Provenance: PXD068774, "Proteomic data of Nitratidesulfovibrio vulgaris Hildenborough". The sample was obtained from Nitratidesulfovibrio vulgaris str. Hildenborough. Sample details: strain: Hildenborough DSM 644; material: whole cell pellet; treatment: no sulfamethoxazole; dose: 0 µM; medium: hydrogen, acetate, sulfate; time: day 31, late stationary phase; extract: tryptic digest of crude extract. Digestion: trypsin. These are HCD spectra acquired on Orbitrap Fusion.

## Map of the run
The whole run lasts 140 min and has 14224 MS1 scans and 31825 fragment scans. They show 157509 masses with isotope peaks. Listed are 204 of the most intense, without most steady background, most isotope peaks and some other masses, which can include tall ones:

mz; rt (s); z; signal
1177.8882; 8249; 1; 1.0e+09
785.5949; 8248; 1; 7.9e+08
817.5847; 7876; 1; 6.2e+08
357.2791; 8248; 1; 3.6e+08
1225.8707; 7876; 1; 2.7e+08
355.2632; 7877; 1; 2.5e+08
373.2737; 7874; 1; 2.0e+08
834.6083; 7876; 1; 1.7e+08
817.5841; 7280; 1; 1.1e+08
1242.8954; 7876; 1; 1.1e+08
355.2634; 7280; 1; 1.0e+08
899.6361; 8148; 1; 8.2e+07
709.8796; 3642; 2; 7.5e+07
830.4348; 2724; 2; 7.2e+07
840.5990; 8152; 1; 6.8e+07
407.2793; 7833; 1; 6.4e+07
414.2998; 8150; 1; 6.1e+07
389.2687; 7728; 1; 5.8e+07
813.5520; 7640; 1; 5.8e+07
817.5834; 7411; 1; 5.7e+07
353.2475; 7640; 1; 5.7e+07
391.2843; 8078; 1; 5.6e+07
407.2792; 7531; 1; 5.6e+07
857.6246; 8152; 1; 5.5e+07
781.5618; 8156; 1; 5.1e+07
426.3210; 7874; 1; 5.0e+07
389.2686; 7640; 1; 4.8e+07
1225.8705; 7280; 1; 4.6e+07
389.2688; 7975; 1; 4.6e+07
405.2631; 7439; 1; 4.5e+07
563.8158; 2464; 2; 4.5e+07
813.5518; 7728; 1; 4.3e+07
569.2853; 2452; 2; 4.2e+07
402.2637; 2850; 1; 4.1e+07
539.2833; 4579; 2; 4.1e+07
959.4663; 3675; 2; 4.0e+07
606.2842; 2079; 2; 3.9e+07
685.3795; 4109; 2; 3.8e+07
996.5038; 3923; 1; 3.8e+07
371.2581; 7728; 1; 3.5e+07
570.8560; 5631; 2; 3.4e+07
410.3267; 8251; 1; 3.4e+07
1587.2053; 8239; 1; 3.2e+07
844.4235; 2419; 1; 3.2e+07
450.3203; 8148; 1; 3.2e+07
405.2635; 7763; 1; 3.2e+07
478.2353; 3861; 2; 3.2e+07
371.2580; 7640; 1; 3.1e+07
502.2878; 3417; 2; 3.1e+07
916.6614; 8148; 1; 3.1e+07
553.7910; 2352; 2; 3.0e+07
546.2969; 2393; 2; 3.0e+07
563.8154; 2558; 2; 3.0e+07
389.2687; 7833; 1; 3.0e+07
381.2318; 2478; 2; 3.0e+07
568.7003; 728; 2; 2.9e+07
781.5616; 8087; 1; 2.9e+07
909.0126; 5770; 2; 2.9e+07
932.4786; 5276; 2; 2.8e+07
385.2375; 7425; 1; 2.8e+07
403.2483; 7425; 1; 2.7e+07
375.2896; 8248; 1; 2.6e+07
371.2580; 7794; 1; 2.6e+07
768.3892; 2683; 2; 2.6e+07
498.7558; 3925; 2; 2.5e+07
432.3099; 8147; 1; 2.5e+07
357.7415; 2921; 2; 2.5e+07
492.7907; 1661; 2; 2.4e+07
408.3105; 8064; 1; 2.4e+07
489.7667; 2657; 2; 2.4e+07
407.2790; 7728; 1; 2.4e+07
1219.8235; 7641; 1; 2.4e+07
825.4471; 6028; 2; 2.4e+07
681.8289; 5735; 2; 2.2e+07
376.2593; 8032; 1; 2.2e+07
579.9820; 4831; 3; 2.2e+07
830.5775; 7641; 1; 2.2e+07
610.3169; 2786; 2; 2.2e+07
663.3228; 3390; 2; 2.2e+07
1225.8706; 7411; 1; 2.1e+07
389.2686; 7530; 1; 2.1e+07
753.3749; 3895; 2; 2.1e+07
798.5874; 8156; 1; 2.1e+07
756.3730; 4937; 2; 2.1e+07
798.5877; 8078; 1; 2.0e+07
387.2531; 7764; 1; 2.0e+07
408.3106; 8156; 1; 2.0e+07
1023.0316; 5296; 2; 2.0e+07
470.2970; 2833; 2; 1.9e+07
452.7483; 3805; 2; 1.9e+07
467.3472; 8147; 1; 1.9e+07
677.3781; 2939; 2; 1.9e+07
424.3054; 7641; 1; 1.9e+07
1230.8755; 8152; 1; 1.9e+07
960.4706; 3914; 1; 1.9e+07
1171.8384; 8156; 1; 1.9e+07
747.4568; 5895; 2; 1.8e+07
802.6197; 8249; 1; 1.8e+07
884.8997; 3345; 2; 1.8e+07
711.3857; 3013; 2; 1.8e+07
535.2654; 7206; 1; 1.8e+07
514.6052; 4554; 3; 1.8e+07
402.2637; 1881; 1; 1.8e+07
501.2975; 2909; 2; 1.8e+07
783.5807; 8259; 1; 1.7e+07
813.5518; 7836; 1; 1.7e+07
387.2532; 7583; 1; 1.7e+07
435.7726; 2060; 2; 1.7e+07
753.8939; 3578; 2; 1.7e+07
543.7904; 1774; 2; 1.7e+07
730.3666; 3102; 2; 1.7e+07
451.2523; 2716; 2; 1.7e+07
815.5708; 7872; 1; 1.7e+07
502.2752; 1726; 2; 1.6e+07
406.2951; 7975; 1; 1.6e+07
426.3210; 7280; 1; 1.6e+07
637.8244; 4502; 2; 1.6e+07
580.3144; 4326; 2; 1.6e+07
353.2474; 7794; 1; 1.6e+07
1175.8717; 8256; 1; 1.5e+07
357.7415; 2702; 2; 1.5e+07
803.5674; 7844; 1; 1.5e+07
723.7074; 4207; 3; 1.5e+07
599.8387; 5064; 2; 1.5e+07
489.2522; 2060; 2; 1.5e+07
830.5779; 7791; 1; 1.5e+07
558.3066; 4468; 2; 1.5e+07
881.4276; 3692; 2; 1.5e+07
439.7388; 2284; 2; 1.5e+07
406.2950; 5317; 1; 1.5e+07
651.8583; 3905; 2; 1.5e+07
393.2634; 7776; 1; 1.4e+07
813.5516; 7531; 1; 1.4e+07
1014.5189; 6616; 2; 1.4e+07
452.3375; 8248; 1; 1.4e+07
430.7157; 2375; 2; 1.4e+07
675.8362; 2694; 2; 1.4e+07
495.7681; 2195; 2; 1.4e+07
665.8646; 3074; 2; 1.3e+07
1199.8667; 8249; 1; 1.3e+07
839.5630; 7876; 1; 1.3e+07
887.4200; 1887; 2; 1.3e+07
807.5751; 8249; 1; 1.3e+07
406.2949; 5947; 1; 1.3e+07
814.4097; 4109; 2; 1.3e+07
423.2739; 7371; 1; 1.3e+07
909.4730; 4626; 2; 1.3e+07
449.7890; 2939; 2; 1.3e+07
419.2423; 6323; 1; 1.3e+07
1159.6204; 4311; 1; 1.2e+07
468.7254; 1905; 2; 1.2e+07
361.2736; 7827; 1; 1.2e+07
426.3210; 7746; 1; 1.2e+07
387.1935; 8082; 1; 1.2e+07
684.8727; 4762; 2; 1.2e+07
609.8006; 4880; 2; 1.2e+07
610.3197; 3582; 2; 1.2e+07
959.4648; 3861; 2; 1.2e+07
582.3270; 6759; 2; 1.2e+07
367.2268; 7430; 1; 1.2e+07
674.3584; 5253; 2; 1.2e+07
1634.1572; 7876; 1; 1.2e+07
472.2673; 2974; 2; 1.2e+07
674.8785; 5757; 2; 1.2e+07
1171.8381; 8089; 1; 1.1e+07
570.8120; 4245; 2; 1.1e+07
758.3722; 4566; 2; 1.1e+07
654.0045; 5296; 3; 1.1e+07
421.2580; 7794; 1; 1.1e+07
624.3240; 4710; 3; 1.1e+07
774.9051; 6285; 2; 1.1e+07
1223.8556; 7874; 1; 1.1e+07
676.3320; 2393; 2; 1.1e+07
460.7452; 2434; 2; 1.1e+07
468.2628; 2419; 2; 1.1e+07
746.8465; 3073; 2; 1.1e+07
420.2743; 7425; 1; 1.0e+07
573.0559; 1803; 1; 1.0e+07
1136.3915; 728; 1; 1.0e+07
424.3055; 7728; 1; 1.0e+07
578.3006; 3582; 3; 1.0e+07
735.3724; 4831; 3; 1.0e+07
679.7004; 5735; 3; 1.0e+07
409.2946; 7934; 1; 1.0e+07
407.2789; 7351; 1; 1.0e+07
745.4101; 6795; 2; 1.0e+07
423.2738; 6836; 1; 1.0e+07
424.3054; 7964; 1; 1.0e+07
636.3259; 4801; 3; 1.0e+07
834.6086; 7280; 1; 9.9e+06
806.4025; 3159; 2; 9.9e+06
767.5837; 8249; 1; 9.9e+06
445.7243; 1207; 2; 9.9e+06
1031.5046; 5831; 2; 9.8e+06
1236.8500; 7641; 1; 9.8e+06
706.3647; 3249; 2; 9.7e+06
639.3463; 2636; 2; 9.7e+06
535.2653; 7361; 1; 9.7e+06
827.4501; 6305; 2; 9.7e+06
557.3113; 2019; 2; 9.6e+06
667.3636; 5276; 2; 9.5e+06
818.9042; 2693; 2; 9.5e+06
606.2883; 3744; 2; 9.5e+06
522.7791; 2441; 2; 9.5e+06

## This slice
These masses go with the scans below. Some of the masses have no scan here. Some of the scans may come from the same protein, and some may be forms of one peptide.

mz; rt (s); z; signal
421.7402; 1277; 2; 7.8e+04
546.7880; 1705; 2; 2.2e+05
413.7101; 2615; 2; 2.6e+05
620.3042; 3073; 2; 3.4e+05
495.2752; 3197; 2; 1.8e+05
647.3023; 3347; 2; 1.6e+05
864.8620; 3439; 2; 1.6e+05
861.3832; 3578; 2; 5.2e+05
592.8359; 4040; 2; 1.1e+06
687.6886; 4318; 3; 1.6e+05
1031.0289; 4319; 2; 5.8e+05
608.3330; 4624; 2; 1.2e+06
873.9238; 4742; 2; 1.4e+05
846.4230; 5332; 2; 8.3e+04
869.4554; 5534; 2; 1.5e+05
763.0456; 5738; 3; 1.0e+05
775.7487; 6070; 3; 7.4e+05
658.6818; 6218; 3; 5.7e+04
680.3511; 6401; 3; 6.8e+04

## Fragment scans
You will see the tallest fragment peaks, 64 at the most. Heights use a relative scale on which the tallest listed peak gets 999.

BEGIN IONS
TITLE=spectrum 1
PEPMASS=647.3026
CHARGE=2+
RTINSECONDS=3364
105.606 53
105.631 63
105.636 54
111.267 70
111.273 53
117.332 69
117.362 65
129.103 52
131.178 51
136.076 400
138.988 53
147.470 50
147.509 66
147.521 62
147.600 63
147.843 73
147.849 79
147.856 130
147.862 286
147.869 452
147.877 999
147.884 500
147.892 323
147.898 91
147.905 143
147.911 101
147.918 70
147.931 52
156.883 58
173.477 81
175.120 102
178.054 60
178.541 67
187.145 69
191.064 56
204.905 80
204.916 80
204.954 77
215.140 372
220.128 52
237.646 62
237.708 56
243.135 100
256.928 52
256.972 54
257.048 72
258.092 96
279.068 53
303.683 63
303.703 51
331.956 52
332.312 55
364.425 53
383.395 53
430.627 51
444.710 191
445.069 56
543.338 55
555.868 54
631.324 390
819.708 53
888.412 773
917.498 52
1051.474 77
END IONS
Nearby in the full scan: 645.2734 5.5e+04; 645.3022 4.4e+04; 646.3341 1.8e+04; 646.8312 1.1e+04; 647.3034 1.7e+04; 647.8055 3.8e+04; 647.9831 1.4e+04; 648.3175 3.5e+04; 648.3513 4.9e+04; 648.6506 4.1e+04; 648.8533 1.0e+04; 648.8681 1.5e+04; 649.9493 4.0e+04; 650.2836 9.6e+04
Assignments: y7 (888.412); Y immonium (136.076); y5 (631.324); a2 (215.140); y7++ (444.710); y1 (175.120); b2 (243.135); y8 (1051.474)
Proposed peptide: EIYPC[+57.0215]PDIMR (90%)
Source protein: Histidinol-phosphatase (DVU_2490, Q728W2)

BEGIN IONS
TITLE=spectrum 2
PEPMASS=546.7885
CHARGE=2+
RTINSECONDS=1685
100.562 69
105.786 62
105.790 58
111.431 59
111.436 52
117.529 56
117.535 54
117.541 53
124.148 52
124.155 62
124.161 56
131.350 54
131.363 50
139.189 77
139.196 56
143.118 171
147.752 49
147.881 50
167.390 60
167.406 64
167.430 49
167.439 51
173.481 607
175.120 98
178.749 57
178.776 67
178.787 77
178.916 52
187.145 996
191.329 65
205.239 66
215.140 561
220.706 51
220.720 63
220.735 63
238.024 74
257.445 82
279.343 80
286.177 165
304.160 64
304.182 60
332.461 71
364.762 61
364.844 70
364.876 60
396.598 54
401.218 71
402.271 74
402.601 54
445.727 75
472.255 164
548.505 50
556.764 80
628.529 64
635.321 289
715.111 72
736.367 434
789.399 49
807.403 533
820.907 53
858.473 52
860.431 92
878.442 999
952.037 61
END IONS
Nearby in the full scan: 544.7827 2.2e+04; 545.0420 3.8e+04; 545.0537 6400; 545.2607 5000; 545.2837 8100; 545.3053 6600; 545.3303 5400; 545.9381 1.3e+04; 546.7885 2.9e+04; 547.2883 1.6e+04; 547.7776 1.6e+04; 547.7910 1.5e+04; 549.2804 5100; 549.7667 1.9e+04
Assignments: y8 (878.442); a2 (187.145); b2 (215.140); y7 (807.403); y6 (736.367); y5 (635.321); b3 (286.177); y4 (472.255); y1 (175.120); y8-H2O (860.431); y3 (401.218); y2 (304.160)
Proposed peptide: TLAATYAPER (99%)
Source protein: Histidinol-phosphatase (DVU_2490, Q728W2)

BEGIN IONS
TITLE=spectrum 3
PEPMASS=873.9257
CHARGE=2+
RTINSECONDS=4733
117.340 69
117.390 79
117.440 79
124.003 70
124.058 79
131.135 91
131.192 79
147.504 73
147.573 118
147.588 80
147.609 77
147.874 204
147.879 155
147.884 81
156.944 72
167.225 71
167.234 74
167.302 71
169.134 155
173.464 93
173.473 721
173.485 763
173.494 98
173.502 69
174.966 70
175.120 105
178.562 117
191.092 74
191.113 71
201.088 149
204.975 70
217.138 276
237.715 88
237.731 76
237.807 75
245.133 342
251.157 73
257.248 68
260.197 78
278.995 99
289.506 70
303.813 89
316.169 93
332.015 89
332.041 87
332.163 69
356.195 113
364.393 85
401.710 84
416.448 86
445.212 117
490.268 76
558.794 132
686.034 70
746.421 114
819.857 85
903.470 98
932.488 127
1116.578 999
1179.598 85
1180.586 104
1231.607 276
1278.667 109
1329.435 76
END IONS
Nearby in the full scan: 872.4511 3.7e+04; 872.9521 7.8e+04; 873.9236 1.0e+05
Assignments: y12 (1116.578); b2 (245.133); y13 (1231.607); a2 (217.138); y12++ (558.794); y10 (932.488); b4 (445.212); y8 (746.421); b3 (316.169); y2 (260.197)
Proposed peptide: LMAEADPSGEGGMAAVLK (90%)
Source protein: Malonyl CoA-acyl carrier protein transacylase (fabD, Q72CN4)

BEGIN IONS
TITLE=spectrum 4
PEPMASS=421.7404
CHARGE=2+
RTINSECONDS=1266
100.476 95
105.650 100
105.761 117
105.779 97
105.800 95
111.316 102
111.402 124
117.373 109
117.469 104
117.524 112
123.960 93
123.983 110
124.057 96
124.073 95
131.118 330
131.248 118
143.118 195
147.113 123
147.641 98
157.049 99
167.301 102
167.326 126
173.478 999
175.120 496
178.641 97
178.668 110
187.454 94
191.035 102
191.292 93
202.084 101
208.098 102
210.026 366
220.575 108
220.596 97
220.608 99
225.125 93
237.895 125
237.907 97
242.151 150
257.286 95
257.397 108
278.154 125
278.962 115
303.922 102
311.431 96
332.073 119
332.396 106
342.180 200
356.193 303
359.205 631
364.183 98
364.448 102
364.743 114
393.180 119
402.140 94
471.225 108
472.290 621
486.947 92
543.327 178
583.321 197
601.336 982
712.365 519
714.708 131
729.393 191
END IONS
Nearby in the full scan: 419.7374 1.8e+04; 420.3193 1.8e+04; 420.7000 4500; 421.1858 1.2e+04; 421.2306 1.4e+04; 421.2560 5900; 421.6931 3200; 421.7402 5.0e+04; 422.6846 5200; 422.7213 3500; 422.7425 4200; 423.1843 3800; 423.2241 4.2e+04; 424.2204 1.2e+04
Assignments: y5 (601.336); y3 (359.205); y4 (472.290); y6-NH3 (712.365); y1 (175.120); y6-H2O++ (356.193); y3-NH3 (342.180); y5-H2O (583.321); y6 (729.393); b2 (242.151); b2-NH3 (225.125)
Proposed peptide: LQELPSR (99%)
Source protein: Arginine decarboxylase (speA, Q72F01)

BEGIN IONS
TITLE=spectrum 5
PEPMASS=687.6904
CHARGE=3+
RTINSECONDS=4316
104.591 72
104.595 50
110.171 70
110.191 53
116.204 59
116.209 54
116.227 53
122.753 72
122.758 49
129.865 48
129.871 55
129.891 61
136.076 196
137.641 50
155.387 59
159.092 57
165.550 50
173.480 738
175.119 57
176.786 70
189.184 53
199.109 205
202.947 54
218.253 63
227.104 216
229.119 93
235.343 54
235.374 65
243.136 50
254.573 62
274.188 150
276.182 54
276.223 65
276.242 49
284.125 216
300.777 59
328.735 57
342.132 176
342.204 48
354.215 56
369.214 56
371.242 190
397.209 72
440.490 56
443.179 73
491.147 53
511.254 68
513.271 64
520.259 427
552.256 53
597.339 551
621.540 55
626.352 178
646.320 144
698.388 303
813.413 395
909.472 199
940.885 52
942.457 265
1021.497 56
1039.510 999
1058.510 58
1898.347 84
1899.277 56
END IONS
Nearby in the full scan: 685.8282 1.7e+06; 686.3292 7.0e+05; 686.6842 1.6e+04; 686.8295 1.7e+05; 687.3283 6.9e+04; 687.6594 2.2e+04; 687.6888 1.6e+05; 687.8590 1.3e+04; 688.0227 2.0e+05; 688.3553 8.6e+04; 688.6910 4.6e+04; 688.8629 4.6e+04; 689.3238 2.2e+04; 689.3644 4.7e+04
Assignments: y9 (1039.510); y5 (597.339); y9++ (520.259); y7 (813.413); y6 (698.388); y8 (942.457); internal PDA (284.125); internal PE (227.104); internal TP (199.109); b9 (909.472); y3 (371.242); b6 (626.352); internal PED (342.132); y2 (274.188); b2 (229.119); internal PEDT (443.179); internal LPDA (397.209); y9-H2O++ (511.254); b5 (513.271); y1 (175.119); y3-NH3 (354.215); y9-H2O (1021.497); internal EI (243.136); b3 (342.204)
Proposed peptide: VEIGNLPDALPEDTPEPVR (99%)
Source protein: Arginine decarboxylase (speA, Q72F01)

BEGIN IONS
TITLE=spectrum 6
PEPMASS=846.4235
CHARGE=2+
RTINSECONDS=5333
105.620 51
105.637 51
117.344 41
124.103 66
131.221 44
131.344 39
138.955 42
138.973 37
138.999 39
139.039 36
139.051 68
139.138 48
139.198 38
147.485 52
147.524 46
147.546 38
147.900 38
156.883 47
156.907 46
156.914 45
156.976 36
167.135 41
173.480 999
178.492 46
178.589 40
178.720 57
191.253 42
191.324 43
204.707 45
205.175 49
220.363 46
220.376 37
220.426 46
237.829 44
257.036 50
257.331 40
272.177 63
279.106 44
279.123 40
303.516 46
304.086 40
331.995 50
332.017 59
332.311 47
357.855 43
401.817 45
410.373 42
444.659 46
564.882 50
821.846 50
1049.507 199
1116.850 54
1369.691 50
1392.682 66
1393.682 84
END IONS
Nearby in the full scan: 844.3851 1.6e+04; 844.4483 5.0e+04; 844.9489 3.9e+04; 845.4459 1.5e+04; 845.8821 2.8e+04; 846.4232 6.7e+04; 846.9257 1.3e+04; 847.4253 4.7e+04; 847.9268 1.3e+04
Assignments: y9 (1049.507); y12 13C (1393.682); y12 (1392.682); a2 (272.177)
Proposed peptide: WIETISSQWTDGIR (50%)
Source protein: Malonyl CoA-acyl carrier protein transacylase (fabD, Q72CN4), if the peptide is right

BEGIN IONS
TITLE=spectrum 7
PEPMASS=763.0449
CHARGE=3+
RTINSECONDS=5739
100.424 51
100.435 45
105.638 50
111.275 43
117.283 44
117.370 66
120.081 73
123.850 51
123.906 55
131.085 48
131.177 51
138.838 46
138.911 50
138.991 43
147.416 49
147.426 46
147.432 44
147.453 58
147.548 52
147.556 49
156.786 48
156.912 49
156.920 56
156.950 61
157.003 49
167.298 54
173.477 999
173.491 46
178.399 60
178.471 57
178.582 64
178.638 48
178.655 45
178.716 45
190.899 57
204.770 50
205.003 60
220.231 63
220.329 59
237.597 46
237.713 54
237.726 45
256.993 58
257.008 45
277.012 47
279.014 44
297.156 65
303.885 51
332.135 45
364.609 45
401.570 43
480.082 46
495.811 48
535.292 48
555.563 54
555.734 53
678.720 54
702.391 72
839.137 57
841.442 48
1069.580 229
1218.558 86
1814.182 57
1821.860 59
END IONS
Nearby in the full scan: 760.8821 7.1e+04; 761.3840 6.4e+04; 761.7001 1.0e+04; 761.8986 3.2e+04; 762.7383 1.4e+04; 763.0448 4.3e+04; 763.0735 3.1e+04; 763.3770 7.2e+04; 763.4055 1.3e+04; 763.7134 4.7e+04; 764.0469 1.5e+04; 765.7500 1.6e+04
Assignments: y11 (1069.580); b11 (1218.558); F immonium (120.081); y7 (702.391); b3-NH3++ (178.582); y11++ (535.292)
Proposed peptide: SREEWAASPGFPAQAAQVTGAR (60%)
Source protein: Phosphoribosylformylglycinamidine synthase subunit PurL (purL, A0A0H3A5G7), if the peptide is right

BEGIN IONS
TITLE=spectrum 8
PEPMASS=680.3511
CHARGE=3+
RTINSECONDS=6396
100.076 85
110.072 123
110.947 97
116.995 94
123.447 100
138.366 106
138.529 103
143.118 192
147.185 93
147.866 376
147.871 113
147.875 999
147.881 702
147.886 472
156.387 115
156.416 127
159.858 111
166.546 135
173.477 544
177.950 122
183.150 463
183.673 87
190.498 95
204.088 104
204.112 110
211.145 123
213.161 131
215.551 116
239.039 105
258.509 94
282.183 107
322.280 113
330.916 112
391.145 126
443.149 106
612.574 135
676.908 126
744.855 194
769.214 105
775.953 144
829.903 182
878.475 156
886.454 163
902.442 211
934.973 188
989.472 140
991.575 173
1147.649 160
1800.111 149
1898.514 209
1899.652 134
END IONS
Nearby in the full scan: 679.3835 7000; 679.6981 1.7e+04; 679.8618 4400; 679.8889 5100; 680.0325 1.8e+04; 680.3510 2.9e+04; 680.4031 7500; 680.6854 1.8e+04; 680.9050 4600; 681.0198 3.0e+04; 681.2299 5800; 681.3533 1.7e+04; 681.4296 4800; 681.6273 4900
Assignments: y8 (902.442); y14++ (744.855); a2 (143.118); y18++ (934.973); y16++ (829.903); y17++ (886.454); y9 (989.472); H immonium (110.072)
Proposed peptide: AVPLAVSGAFHSPLMDEAAR (90%)
Source protein: Malonyl CoA-acyl carrier protein transacylase (fabD, Q72CN4)

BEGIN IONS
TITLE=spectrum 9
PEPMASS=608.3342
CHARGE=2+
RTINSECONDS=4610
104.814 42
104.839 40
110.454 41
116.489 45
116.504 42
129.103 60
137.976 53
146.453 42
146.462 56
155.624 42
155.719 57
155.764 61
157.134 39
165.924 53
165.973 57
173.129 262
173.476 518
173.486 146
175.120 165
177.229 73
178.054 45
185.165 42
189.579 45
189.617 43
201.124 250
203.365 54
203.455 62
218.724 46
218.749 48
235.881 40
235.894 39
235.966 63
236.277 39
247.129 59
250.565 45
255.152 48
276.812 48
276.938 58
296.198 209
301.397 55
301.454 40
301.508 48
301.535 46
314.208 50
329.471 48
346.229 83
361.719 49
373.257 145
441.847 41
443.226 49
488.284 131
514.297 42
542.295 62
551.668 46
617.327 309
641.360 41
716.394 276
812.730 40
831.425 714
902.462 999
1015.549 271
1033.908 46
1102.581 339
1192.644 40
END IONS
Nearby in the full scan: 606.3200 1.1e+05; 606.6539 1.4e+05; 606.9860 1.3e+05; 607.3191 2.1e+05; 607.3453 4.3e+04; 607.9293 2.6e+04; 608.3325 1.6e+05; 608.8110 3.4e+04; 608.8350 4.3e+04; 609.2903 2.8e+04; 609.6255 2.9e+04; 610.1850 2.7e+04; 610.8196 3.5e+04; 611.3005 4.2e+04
Assignments: y8 (902.462); y7 (831.425); y10 (1102.581); y5 (617.327); y6 (716.394); y9 (1015.549); a2 (173.129); b2 (201.124); b3-H2O (296.198); y1 (175.120); y3 (373.257); y4 (488.284); b3 (314.208); y8-NH3++ (443.226)
Proposed peptide: LSLADVEDVVR (99%)
Source protein: Malonyl CoA-acyl carrier protein transacylase (fabD, Q72CN4)

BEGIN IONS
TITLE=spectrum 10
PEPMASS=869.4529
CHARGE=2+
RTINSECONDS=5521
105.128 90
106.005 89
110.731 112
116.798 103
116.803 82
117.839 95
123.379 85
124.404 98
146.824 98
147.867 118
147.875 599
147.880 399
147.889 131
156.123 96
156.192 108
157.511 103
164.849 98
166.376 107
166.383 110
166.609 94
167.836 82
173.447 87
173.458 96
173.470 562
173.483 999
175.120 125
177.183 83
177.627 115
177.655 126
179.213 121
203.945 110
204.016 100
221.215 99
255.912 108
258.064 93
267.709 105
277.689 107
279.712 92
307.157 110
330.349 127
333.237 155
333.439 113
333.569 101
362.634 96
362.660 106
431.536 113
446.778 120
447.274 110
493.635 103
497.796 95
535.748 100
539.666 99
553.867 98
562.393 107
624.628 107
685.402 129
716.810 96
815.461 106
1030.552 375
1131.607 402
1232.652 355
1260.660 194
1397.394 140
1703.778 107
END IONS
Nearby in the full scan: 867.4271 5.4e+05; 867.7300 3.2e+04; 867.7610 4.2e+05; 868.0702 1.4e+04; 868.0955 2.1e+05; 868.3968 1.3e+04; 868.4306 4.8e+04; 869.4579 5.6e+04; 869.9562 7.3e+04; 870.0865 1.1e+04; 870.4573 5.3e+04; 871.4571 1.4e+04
Assignments: y10 (1131.607); y9 (1030.552); y11 (1232.652); y1 (175.120); y7 (815.461)
Proposed peptide: STFGLTTSQIVDVVDR (80%)
Source protein: Arginine decarboxylase (speA, Q72F01), if the peptide is right

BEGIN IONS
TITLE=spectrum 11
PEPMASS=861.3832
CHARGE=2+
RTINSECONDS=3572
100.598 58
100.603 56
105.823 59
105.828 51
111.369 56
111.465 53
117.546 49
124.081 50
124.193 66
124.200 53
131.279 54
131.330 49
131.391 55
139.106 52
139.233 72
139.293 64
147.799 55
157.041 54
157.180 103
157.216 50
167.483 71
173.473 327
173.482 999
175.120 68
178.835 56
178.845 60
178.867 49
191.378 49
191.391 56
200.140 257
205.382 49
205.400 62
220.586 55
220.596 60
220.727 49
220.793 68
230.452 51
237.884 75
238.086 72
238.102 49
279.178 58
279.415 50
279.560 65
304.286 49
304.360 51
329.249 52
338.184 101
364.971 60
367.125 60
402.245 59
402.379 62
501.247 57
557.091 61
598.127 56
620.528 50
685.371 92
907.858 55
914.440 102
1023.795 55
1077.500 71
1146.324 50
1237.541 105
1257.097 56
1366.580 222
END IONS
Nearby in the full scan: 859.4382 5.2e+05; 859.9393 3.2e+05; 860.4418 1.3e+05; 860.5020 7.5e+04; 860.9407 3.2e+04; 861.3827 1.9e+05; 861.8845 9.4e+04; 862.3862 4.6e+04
Assignments: a2 (200.140); y10 (1366.580); y9 (1237.541); y7 (914.440); y2 (338.184); y5 (685.371); y8 (1077.500); y1 (175.120); y3 (501.247)
Proposed peptide: NLQEC[+57.0215]YNDALYYR (99%)
Source protein: Arginine decarboxylase (speA, Q72F01)

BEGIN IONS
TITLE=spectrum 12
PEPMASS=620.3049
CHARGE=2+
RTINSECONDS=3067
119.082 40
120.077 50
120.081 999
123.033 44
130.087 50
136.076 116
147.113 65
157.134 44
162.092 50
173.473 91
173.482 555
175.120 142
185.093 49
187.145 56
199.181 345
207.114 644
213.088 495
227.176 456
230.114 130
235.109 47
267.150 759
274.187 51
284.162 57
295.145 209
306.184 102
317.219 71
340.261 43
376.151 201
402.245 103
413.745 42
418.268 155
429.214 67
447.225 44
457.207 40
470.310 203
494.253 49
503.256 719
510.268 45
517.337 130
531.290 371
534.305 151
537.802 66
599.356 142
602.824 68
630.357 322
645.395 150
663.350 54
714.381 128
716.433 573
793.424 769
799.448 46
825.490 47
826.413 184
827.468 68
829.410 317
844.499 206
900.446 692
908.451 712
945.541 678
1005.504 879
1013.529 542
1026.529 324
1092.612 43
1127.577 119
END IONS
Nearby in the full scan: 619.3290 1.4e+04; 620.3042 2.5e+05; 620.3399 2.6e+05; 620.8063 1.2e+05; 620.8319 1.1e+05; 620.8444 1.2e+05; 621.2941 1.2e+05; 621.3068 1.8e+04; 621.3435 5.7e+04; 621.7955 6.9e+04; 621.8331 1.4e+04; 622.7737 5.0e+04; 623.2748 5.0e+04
Assignments: F immonium (120.081); y8 (1005.504); y6 (793.424); y8++ (503.256); y7 (908.451); a2 (207.114); y4 (531.290); y5 (630.357); internal PDY (376.151); y1 (175.120); Y immonium (136.076); y3 (402.245); y2 (274.187); y8-H2O++ (494.253); b2 (235.109)
Proposed peptide: SFPDYVEQVR (99%)
Source protein: Histidinol-phosphatase (DVU_2490, Q728W2)
Probable co-eluting peptide: FFTQAQVTAVK [z=2] - y1 (147.113); b2 (295.145); y3 (317.219); y4 (418.268); y5 (517.337); y6 (645.395); y7 (716.433); y9 (945.541); y10 (1092.612)

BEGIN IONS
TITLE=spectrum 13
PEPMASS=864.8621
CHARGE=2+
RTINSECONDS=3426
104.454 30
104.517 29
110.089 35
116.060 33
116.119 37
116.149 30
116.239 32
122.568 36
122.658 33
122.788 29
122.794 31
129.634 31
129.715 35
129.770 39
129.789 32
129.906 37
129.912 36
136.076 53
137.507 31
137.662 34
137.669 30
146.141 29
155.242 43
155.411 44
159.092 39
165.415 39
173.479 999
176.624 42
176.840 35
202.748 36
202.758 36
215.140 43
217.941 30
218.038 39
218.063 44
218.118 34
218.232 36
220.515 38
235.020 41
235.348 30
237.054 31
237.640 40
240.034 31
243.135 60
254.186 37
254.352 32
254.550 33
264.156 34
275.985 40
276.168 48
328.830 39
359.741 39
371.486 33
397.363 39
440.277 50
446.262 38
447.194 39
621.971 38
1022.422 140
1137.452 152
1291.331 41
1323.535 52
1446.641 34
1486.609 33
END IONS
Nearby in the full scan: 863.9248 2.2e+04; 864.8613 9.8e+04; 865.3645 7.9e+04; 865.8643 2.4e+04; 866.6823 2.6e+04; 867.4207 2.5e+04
Assignments: y11 (1137.452); y10 (1022.422); b2 (243.135); Y immonium (136.076); y12 (1323.535); y2 (276.168); a2 (215.140); W immonium (159.092); y13 (1486.609)
Proposed peptide: EIYWDGDDAAMADTR (90%)
Source protein: Malonyl CoA-acyl carrier protein transacylase (fabD, Q72CN4)

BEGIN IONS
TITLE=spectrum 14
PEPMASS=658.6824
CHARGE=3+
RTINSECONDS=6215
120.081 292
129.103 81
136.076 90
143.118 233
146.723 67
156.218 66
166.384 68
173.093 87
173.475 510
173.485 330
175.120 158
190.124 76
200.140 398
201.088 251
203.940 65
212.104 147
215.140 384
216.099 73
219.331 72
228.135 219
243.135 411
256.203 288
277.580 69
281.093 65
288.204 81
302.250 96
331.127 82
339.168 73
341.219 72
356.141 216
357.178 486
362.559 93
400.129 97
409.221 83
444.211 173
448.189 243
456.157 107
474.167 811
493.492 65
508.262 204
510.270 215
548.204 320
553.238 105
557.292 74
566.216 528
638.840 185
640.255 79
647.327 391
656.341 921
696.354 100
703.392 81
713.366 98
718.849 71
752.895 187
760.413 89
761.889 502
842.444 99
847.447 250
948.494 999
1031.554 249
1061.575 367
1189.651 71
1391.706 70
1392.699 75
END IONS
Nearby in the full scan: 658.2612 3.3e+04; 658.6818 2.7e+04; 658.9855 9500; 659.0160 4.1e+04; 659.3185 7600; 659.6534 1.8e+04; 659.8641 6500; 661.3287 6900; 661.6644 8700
Assignments: y8 (948.494); b3 (357.178); b2 (243.135); y5 (647.327); a2 (215.140); y9 (1061.575); F immonium (120.081); y7 (847.447); y4 (510.270); y13++ (752.895); y11++ (638.840); internal LDSQ (444.211); y1 (175.120); y12++ (696.354); y6 (760.413); y3 (409.221); internal DSQ (331.127); y12 13C (1392.699); b3-H2O (339.168); internal NIL (341.219); y10 (1189.651); y12 (1391.706)
Proposed peptide: IENILDSQITSLHTSFR (99%)
Source protein: Arginine decarboxylase (speA, Q72F01)

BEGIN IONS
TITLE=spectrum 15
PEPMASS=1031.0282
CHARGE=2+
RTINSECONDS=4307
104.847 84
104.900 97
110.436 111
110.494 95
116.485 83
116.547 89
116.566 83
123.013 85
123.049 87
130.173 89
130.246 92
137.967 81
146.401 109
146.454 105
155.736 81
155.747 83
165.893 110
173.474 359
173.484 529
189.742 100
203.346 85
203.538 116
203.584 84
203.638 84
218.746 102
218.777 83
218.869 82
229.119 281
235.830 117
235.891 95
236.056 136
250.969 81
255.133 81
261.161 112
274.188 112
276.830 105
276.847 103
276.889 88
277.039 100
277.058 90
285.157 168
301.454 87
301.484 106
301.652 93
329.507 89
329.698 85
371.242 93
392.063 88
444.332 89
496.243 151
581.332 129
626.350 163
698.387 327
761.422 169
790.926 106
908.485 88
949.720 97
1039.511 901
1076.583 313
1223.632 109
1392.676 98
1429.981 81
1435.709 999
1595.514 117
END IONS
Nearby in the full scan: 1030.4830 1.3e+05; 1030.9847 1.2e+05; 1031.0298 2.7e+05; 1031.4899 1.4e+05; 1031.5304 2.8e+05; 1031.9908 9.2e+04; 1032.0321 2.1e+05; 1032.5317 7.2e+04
Same neutral mass as scan 5, at another charge and at about the same time. Recurring here: scan 5's b2, b6, y2, y3, y6 and y9.
Assignments: y13 (1435.709); y9 (1039.511); y6 (698.387); b2 (229.119); internal IGN (285.157); b6 (626.350); b5-NH3 (496.243); y2 (274.188); y11 (1223.632); y3 (371.242)
Proposed peptide: VEIGNLPDALPEDTPEPVR (90%)
Source protein: Arginine decarboxylase (speA, Q72F01)

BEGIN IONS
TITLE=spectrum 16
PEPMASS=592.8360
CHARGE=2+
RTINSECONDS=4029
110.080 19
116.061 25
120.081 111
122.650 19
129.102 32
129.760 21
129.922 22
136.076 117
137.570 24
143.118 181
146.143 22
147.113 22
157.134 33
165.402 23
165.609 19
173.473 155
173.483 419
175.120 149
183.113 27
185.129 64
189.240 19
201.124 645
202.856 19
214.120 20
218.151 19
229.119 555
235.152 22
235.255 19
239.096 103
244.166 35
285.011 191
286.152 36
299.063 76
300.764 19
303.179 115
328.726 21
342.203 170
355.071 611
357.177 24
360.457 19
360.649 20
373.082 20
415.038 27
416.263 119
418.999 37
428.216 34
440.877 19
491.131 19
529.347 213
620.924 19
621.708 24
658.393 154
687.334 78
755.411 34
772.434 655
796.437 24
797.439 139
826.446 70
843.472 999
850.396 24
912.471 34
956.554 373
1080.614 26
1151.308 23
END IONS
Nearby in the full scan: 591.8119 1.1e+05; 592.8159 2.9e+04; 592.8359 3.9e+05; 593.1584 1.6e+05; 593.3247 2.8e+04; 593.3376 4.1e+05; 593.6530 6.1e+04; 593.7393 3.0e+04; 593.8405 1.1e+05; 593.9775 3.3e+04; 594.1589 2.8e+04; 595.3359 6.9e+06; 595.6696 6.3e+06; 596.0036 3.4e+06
Assignments: y7 (843.472); y6 (772.434); a2 (201.124); b2 (229.119); y8 (956.554); y4 (529.347); b3 (342.203); y5 (658.393); y1 (175.120); y3 (416.263); y2 (303.179); y7-NH3 (826.446); internal LA (185.129); y2-NH3 (286.152); internal LANE (428.216); y6-NH3 (755.411); internal LA-CO (157.134); internal NEL (357.177)
Proposed peptide: DLLANELIQR (99%)
Source protein: Phosphoribosylformylglycinamidine synthase subunit PurL (purL, A0A0H3A5G7)

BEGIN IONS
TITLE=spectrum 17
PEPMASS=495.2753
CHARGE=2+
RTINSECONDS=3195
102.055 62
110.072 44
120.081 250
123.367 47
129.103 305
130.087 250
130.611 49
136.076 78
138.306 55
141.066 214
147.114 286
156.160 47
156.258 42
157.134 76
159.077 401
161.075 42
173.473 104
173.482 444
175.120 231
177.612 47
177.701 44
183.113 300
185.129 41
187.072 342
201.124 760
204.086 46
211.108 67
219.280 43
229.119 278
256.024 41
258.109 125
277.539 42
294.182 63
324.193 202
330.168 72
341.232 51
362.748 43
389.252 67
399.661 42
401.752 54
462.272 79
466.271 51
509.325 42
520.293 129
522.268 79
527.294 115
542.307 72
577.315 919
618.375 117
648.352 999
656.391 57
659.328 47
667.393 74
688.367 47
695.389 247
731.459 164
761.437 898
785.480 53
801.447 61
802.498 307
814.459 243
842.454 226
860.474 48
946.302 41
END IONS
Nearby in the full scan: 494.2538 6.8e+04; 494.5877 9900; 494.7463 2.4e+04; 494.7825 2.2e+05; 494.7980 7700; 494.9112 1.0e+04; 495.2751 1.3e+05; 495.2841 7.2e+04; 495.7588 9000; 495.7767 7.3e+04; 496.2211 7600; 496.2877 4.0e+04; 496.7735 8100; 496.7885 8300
Assignments: y6 (648.352); y5 (577.315); y7 (761.437); a2 (201.124); b2 (229.119); y1 (175.120); b3-H2O (324.193); y4 (520.293); internal LA-CO (157.134); b2-H2O (211.108); y3 (389.252); a1 (102.055); internal LA (185.129)
Proposed peptide: EVLAGMTLR (99%)
Source protein: Arginine decarboxylase (speA, Q72F01)

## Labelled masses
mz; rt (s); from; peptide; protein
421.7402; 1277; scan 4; LQELPSR; speA
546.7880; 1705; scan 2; TLAATYAPER; Histidinol-phosphatase (Q728W2)
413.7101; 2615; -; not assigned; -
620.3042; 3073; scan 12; SFPDYVEQVR; Histidinol-phosphatase (Q728W2)
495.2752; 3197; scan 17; EVLAGMTLR; speA
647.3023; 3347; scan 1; EIYPC[+57.0215]PDIMR; Histidinol-phosphatase (Q728W2)
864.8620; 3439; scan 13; EIYWDGDDAAMADTR; fabD
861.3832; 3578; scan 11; NLQEC[+57.0215]YNDALYYR; speA
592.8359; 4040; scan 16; DLLANELIQR; purL
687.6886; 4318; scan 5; VEIGNLPDALPEDTPEPVR; speA
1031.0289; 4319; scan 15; VEIGNLPDALPEDTPEPVR; speA
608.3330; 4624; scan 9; LSLADVEDVVR; fabD
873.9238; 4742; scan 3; LMAEADPSGEGGMAAVLK; fabD
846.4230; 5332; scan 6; WIETISSQWTDGIR (uncertain); fabD, if the peptide is right
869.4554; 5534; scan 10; STFGLTTSQIVDVVDR (uncertain); speA, if the peptide is right
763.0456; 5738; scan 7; SREEWAASPGFPAQAAQVTGAR (uncertain); purL, if the peptide is right
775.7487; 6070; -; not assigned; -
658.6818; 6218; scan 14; IENILDSQITSLHTSFR; speA
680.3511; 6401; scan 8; AVPLAVSGAFHSPLMDEAAR; fabD

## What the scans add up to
- Scans 1, 2 and 12: 3 peptides of Histidinol-phosphatase (DVU_2490, Q728W2). These scans cover residues 59-78 and 212-221 of its 274 residues.
- Scans 3, 8, 9 and 13: 4 peptides of Malonyl CoA-acyl carrier protein transacylase (fabD, Q72CN4). These scans cover residues 49-63, 121-149 and 193-212 of its 317 residues. Scan 6 may belong here too.
- Scans 4, 5, 11, 14, 15 and 17: 5 peptides of Arginine decarboxylase (speA, Q72F01). These scans cover residues 92-108, 384-402, 406-427 and 511-517 of its 659 residues. Scan 10 may belong here too.